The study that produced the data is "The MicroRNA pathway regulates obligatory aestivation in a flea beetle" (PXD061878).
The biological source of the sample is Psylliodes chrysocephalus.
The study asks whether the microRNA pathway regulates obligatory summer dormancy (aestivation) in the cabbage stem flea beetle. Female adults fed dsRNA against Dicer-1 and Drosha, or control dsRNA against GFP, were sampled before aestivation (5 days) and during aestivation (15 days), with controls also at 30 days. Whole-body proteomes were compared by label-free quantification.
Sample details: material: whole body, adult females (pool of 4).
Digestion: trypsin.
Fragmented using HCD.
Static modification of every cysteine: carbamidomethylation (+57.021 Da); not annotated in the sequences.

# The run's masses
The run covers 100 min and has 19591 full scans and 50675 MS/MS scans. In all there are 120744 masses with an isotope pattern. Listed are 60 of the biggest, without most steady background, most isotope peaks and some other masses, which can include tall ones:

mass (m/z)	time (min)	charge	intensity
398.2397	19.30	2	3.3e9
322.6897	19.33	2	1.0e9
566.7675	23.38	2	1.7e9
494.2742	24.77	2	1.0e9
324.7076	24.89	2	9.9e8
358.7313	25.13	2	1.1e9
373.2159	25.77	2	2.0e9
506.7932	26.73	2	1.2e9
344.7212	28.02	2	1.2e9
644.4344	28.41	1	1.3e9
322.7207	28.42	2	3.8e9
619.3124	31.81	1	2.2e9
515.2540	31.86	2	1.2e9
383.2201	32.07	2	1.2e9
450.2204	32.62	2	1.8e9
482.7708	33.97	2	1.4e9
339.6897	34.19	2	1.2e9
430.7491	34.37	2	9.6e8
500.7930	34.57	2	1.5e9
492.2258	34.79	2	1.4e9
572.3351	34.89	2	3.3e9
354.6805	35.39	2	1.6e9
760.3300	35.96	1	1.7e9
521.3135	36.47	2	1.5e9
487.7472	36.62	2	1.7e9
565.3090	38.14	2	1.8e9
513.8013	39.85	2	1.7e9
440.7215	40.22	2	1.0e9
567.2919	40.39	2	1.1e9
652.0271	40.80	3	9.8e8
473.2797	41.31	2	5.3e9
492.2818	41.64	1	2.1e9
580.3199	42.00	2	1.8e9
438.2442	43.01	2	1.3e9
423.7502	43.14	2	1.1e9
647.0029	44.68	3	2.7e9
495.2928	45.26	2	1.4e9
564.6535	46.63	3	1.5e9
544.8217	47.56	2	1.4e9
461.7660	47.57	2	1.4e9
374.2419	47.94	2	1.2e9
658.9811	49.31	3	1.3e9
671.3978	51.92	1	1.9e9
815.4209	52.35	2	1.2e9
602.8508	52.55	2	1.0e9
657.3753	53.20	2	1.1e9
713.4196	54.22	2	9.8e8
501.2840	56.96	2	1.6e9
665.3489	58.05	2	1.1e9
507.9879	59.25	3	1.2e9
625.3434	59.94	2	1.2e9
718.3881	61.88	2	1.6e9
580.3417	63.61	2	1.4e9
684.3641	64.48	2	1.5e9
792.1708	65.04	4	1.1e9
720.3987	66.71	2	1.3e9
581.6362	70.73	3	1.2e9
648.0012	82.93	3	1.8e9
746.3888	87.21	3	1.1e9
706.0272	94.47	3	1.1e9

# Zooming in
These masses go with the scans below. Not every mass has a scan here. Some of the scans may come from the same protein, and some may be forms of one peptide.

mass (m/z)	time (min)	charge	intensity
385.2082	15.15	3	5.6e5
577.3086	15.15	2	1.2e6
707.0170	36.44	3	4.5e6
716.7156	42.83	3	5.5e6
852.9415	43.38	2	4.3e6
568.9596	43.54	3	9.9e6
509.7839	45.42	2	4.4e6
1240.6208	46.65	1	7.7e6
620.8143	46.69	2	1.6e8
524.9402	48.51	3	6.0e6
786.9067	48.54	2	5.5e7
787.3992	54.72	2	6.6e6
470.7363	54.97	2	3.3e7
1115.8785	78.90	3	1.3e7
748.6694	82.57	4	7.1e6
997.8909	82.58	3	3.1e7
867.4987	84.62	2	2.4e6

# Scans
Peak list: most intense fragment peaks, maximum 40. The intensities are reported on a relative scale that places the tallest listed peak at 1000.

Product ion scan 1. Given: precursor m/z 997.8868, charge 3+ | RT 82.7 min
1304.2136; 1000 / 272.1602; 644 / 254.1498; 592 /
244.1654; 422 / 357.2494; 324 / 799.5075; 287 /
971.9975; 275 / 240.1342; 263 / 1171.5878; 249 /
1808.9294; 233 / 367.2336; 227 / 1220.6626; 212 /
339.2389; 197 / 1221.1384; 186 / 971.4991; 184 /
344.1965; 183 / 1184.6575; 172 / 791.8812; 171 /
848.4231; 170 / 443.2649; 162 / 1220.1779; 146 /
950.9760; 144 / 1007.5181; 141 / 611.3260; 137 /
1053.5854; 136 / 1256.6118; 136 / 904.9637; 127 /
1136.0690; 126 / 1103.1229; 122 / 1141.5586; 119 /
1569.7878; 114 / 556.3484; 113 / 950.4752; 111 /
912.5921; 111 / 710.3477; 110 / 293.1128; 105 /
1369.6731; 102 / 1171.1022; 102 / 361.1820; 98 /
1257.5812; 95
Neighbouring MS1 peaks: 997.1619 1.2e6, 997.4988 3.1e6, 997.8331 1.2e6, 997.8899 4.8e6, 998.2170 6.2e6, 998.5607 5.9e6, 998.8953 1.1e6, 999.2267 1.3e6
Proposed peptides: {"LASLPAAYVSERPFATEYILPFVVLPK": "high"}
Ion assignments:
240.1342 → int PAA
244.1654 → y2
254.1498 → b3-H2O
272.1602 → b3
293.1128 → int EY
339.2389 → y3-H2O
344.1965 → int PFV
357.2494 → y3
367.2336 → b4-H2O
443.2649 → int PFVV
556.3484 → int PFVVL
799.5075 → y7
912.5921 → y8
1053.5854 → y18^2
1103.1229 → y19^2
1184.6575 → y20^2
1220.1779 → y21^2
1304.2136 → y23^2

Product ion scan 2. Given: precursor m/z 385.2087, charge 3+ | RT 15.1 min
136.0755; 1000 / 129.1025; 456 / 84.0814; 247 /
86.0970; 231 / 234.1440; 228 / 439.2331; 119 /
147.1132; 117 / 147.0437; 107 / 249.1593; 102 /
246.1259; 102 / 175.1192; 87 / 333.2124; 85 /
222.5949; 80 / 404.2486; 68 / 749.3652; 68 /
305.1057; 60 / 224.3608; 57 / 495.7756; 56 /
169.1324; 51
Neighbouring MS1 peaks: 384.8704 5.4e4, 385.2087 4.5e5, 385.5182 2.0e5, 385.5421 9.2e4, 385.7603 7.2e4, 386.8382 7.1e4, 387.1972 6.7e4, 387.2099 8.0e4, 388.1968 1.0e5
Proposed peptides: {"YLKEDTAVSK": "very high"}
Ion assignments:
84.0814 → K-NH3 immonium
86.0970 → L/I immonium
129.1025 → y1-H2O
136.0755 → Y immonium
147.1132 → y1
234.1440 → y2
249.1593 → a2
333.2124 → y3
404.2486 → y4
439.2331 → y8^2
495.7756 → y9^2
749.3652 → y7

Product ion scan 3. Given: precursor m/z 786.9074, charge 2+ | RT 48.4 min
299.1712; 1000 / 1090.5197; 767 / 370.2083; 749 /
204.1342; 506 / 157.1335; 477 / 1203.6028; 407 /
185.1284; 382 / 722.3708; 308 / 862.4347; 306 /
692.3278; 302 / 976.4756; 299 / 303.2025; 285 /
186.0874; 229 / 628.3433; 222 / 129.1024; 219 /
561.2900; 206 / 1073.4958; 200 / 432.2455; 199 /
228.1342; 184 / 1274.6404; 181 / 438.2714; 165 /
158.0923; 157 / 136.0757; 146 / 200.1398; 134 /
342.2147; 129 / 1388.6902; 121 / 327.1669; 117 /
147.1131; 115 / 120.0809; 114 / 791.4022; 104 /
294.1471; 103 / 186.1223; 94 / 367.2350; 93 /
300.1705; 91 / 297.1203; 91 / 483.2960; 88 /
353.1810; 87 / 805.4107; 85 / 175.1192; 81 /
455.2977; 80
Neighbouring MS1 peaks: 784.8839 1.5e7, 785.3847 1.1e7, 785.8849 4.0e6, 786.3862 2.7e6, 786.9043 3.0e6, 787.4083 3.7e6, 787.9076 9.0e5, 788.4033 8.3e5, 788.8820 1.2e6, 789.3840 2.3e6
Proposed peptides: {"ALNALNNGLMEEVGK": "very high"}
Ion assignments:
129.1024 → y1-H2O
147.1131 → y1
157.1335 → a2
158.0923 → int NA-CO
185.1284 → b2
186.0874 → int NA
186.1223 → y2-H2O
200.1398 → int LN-CO
204.1342 → y2
228.1342 → int LN
299.1712 → b3
303.2025 → y3
342.2147 → a4
353.1810 → b4-NH3
370.2083 → b4
432.2455 → y4
455.2977 → a5
483.2960 → b5
561.2900 → y5
692.3278 → y6
805.4107 → y7
862.4347 → y8
976.4756 → y9
1073.4958 → y10-NH3
1090.5197 → y10
1203.6028 → y11
1274.6404 → y12
1388.6902 → y13

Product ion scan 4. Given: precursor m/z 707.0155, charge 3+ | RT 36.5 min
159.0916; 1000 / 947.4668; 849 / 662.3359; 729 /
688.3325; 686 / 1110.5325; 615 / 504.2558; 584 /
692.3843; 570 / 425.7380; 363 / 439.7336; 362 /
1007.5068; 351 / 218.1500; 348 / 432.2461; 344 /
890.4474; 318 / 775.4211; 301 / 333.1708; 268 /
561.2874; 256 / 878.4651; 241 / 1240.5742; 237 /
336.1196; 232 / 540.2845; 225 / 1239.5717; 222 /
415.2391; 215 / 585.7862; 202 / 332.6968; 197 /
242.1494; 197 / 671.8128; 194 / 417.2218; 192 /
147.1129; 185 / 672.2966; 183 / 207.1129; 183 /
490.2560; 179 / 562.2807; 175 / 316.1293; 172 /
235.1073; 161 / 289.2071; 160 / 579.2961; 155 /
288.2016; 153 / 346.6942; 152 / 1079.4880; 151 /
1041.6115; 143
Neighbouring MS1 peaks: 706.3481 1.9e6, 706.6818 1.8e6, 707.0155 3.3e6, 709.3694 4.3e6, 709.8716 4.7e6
Proposed peptides: {"KQHANIWEYGDITEVDAK selected as M+2": "very high"}
Ion assignments:
147.1129 → y1
159.0916 → W immonium
218.1500 → y2
316.1293 → int WE
336.1196 → int YGD
346.6942 → b6^2
432.2461 → y4
439.7336 → b7^2
504.2558 → b8^2
561.2874 → y5
579.2961 → b5
585.7862 → b9^2
662.3359 → y6
671.8128 → b11^2
692.3843 → b6
775.4211 → y7
878.4651 → b7
890.4474 → y8
947.4668 → y9
1007.5068 → b8
1110.5325 → y10
1239.5717 → y11
1240.5742 → y11 M+1

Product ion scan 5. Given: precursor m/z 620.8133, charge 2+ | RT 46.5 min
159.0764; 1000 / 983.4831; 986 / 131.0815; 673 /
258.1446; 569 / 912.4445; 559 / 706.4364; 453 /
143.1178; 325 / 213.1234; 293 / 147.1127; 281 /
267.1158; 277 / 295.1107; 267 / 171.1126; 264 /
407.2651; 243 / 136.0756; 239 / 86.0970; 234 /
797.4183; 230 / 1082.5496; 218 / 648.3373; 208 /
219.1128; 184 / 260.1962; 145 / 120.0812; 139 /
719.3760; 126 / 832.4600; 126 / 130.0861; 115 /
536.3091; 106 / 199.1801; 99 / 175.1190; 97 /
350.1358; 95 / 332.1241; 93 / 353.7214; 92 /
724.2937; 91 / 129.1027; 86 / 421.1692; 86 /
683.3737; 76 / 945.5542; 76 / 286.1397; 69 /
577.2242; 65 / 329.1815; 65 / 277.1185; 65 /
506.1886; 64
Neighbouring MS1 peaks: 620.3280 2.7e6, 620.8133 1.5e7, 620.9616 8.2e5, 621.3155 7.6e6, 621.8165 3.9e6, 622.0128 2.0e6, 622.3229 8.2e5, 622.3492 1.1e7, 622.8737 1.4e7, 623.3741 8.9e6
Proposed peptides: {"SAVADNFEFIK": "very high"}
Ion assignments:
86.0970 → L/I immonium
120.0812 → F immonium
129.1027 → y1-H2O
130.0861 → y1-NH3
131.0815 → a2
143.1178 → int AV-CO
147.1127 → y1
159.0764 → b2
171.1126 → int AV
258.1446 → b3
260.1962 → y2
277.1185 → int FE
286.1397 → int VAD
329.1815 → b4
407.2651 → y3
506.1886 → int DNFE
536.3091 → y4
683.3737 → y5
797.4183 → y6
912.4445 → y7
983.4831 → y8
1082.5496 → y9

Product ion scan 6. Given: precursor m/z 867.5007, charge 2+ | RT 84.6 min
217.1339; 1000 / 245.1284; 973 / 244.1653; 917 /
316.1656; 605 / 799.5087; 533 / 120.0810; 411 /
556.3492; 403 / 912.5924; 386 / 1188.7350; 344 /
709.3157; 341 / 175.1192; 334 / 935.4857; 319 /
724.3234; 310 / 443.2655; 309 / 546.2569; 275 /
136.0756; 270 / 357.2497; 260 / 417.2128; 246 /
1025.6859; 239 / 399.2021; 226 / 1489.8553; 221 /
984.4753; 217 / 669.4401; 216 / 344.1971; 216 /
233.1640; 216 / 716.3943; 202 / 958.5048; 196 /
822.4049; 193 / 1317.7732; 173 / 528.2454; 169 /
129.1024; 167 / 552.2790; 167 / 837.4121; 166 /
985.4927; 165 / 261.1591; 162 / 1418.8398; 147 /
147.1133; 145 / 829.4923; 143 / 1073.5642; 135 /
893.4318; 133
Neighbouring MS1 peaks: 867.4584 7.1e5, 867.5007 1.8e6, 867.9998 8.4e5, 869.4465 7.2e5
Compared with scan 1, this peptide measures about 1257.65 Da lighter. Recurring here: that scan's y2, y3, y7 and y8.
Proposed peptides: {"PFATEYILPFVVLPK": "very high"}
Ion assignments:
120.0810 → F immonium
129.1024 → y1-H2O
136.0756 → Y immonium
147.1133 → y1
217.1339 → a2
244.1653 → y2
245.1284 → b2
316.1656 → b3
344.1971 → int PFV
357.2497 → y3
399.2021 → b4-H2O
417.2128 → b4
443.2655 → int PFVV
528.2454 → b5-H2O
546.2569 → b5
556.3492 → int PFVVL
709.3157 → b6
799.5087 → y7
822.4049 → b7
912.5924 → y8
935.4857 → b8
1025.6859 → y9
1188.7350 → y10
1317.7732 → y11
1418.8398 → y12
1489.8553 → y13

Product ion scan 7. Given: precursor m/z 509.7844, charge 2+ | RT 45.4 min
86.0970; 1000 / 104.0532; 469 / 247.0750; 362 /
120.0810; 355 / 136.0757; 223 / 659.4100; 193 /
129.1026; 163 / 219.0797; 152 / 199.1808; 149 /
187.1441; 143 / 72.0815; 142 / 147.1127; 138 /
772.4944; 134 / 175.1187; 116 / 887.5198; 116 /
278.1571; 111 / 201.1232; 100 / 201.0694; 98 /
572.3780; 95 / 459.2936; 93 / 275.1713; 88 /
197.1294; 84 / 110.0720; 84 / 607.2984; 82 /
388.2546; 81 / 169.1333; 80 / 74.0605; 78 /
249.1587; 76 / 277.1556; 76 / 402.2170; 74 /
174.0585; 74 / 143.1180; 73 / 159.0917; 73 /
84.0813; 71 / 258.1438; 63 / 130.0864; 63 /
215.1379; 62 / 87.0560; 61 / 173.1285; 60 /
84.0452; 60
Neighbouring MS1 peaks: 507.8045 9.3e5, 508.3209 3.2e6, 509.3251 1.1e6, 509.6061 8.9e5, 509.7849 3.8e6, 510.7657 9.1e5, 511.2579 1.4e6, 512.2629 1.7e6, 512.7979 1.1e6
Proposed peptides: {"MDLSLALQK": "very high"}
Ion assignments:
84.0452 → Q-NH3 immonium
84.0813 → K-NH3 immonium
86.0970 → L/I immonium
104.0532 → M immonium
129.1026 → y1-H2O
130.0864 → y1-NH3
147.1127 → y1
173.1285 → int LS-CO
201.1232 → int LS
219.0797 → a2
247.0750 → b2
258.1438 → y2-NH3
275.1713 → y2
388.2546 → y3
459.2936 → y4
572.3780 → y5
659.4100 → y6
772.4944 → y7
887.5198 → y8

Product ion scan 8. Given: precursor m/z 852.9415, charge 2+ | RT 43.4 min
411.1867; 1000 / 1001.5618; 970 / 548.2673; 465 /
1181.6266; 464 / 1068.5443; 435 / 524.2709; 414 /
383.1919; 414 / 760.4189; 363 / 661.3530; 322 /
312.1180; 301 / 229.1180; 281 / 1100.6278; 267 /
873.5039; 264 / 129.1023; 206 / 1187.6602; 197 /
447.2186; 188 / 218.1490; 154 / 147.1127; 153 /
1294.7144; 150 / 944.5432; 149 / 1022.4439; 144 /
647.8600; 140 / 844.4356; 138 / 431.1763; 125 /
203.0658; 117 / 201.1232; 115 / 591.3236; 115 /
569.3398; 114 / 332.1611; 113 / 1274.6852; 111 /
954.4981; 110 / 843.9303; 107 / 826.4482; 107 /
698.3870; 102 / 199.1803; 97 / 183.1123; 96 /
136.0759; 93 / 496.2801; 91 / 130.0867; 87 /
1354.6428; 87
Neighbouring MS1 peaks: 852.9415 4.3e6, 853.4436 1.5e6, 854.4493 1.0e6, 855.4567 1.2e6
Proposed peptides: {"LDSDSSVGAIVITGNEK": "high"}
Ion assignments:
129.1023 → y1-H2O
130.0867 → y1-NH3
147.1127 → y1
201.1232 → a2
203.0658 → int DS
229.1180 → b2
431.1763 → b4
447.2186 → y4
548.2673 → y5
661.3530 → y6
760.4189 → y7
843.9303 → prec-H2O^2
844.4356 → prec-H2O^2 M+1
873.5039 → y8
944.5432 → y9
1001.5618 → y10
1100.6278 → y11
1187.6602 → y12
1274.6852 → y13

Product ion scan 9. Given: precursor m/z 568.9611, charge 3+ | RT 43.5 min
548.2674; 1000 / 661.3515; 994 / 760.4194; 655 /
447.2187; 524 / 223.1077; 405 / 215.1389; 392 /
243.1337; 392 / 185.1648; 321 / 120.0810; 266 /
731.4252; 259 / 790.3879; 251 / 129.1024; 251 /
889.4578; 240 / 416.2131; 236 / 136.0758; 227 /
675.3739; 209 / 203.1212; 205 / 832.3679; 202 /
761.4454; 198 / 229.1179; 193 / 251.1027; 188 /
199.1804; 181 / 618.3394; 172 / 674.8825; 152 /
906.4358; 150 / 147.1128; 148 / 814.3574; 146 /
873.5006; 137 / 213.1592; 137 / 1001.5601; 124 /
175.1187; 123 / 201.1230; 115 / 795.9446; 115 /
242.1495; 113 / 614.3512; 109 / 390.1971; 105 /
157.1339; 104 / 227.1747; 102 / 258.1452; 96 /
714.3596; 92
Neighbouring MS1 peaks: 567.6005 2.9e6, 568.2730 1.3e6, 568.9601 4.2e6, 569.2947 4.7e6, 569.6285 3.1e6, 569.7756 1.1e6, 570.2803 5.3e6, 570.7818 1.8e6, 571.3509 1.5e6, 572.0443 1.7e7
Same neutral mass as scan 8, at another charge and at about the same time. The peaks in common include scan 8's b2, y1, y4, y5, y6, y7, y8 and y10.
Proposed peptides: {"LDSDSSVGAIVITGNEK": "very high"}
Ion assignments:
129.1024 → y1-H2O
147.1128 → y1
185.1648 → int IV-CO
201.1230 → a2
213.1592 → int IV
215.1389 → int IT
229.1179 → b2
242.1495 → int GAI
258.1452 → y2-H2O
390.1971 → y3
447.2187 → y4
548.2674 → y5
661.3515 → y6
760.4194 → y7
814.3574 → b9-H2O
832.3679 → b9
873.5006 → y8
1001.5601 → y10

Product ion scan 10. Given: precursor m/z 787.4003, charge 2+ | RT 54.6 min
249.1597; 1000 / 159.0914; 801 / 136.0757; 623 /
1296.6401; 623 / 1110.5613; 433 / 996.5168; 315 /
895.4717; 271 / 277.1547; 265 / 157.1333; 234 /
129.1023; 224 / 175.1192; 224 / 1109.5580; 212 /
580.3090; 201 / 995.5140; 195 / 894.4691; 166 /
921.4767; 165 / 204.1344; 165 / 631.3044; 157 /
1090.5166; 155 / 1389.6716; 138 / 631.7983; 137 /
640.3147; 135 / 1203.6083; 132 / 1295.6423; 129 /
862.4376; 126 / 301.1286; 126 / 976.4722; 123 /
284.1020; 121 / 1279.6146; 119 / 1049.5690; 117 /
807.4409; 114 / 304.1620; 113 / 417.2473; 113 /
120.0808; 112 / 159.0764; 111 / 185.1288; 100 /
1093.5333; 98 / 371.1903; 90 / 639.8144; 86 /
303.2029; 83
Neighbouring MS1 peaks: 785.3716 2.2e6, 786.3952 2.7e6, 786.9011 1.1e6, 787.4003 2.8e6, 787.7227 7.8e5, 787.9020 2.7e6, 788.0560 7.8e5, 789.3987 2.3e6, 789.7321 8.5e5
Compared with scan 3, this peptide measures about 0.99 Da heavier. Shared peaks include that scan's b2, y2, y3, y8, y9, y10 and y11. Shifted by that mass: that scan's b4 to 371.1903, y13 to 1389.6716.
Proposed peptides: {"ALN[Deamidated]ALNNGLMEEVGK": "very high"}
Ion assignments:
129.1023 → y1-H2O
157.1333 → a2
185.1288 → b2
204.1344 → y2
303.2029 → y3
371.1903 → b4
580.3090 → b6-H2O
862.4376 → y8
976.4722 → y9
995.5140 → b10-H2O
1090.5166 → y10
1203.6083 → y11
1389.6716 → y13

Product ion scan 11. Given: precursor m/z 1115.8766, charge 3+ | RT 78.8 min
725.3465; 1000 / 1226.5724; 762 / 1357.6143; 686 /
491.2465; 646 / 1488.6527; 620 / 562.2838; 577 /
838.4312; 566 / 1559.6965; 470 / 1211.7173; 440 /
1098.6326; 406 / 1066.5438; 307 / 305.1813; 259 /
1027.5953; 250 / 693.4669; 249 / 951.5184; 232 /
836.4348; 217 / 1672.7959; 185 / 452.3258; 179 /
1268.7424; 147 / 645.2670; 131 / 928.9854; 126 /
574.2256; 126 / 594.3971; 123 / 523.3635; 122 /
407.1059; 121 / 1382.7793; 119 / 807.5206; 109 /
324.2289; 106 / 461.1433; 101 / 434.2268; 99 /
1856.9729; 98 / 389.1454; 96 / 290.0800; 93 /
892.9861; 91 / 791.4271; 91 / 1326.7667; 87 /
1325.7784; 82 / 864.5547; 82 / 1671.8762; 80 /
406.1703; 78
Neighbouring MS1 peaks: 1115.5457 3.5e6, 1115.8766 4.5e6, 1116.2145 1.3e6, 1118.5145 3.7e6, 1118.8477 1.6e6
Proposed peptides: {"KPLIAAVNGYALGGGCELAMMCDIIYAGESAK selected as M+2": "very high"}
Ion assignments:
290.0800 → int CE
305.1813 → y3
324.2289 → int PLI
406.1703 → int NGYA
407.1059 → int MCD
434.2268 → y4
452.3258 → b4
491.2465 → y5
523.3635 → b5
562.2838 → y6
594.3971 → b6
693.4669 → b7
725.3465 → y7
807.5206 → b8
836.4348 → b17^2
838.4312 → y8
892.9861 → b18^2
951.5184 → y9
1027.5953 → b10
1066.5438 → y10
1098.6326 → b11
1211.7173 → b12
1226.5724 → y11
1268.7424 → b13
1325.7784 → b14
1357.6143 → y12
1382.7793 → b15
1488.6527 → y13
1559.6965 → y14
1671.8762 → b17
1672.7959 → y15

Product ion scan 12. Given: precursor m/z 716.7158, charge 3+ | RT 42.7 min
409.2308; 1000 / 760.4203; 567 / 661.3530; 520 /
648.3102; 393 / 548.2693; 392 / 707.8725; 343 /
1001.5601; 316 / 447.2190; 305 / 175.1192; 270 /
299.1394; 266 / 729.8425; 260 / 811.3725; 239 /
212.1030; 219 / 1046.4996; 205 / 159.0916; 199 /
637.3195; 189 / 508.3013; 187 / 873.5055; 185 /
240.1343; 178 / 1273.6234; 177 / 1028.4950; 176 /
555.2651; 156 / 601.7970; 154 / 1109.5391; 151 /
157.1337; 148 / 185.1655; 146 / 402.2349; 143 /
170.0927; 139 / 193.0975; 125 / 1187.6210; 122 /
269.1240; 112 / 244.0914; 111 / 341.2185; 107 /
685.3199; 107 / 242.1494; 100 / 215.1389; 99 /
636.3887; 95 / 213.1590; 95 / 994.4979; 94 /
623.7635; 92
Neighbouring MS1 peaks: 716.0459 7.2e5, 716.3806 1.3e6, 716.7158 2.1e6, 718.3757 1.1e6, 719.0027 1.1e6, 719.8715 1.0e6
Proposed peptides: {"ALEKLDSDSSVGAIVITGNEK selected as M+2": "high"}
Ion assignments:
157.1337 → a2
242.1494 → int GAI
341.2185 → int VGAI
447.2190 → y4
548.2693 → y5
601.7970 → b12^2
637.3195 → b13^2
661.3530 → y6
760.4203 → y7
873.5055 → y8
1001.5601 → y10
1028.4950 → b10-H2O
1046.4996 → b10
1273.6234 → b13

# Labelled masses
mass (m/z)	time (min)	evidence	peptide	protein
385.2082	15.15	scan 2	YLKEDTAVSK	Staphylococcal nuclease domain-containing protein 1 (A0A9P0CYG5)
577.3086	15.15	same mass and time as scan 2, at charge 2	YLKEDTAVSK	Staphylococcal nuclease domain-containing protein 1 (A0A9P0CYG5)
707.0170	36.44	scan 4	KQHANIWEYGDITEVDAK selected as M+2	Staphylococcal nuclease domain-containing protein 1 (A0A9P0CYG5)
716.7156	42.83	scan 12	ALEKLDSDSSVGAIVITGNEK selected as M+2	Probable enoyl-CoA hydratase, mitochondrial (A0A9P0G7N4)
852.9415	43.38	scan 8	LDSDSSVGAIVITGNEK	Probable enoyl-CoA hydratase, mitochondrial (A0A9P0G7N4)
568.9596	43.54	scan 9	LDSDSSVGAIVITGNEK	Probable enoyl-CoA hydratase, mitochondrial (A0A9P0G7N4)
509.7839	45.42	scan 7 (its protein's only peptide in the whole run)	MDLSLALQK	BPL/LPL catalytic domain-containing protein (A0A9P0CRT3) (rests on one peptide)
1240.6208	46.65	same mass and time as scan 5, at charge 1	SAVADNFEFIK	Probable enoyl-CoA hydratase, mitochondrial (A0A9P0G7N4)
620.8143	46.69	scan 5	SAVADNFEFIK	Probable enoyl-CoA hydratase, mitochondrial (A0A9P0G7N4)
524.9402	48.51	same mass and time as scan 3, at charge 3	ALNALNNGLMEEVGK	Probable enoyl-CoA hydratase, mitochondrial (A0A9P0G7N4)
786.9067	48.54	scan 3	ALNALNNGLMEEVGK	Probable enoyl-CoA hydratase, mitochondrial (A0A9P0G7N4)
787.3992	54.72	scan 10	ALN[Deamidated]ALNNGLMEEVGK	Probable enoyl-CoA hydratase, mitochondrial (A0A9P0G7N4)
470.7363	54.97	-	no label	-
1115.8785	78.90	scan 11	KPLIAAVNGYALGGGCELAMMCDIIYAGESAK selected as M+2	Probable enoyl-CoA hydratase, mitochondrial (A0A9P0G7N4)
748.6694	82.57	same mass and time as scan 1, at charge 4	LASLPAAYVSERPFATEYILPFVVLPK	Staphylococcal nuclease domain-containing protein 1 (A0A9P0CYG5)
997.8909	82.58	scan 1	LASLPAAYVSERPFATEYILPFVVLPK	Staphylococcal nuclease domain-containing protein 1 (A0A9P0CYG5)
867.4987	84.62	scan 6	PFATEYILPFVVLPK	Staphylococcal nuclease domain-containing protein 1 (A0A9P0CYG5)

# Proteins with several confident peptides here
- Scans 1, 2, 4 and 6: 4 peptides of Staphylococcal nuclease domain-containing protein 1 (PSYICH_LOCUS7864, A0A9P0CYG5). These scans cover residues 766-792, 803-812 and 876-893 of its 899 residues.
- Scans 3, 5, 8, 9, 10, 11 and 12: 5 peptides of Probable enoyl-CoA hydratase, mitochondrial (PSYICH_LOCUS2354, A0A9P0G7N4). These scans cover residues 34-44, 64-99 and 135-166 of its 297 residues.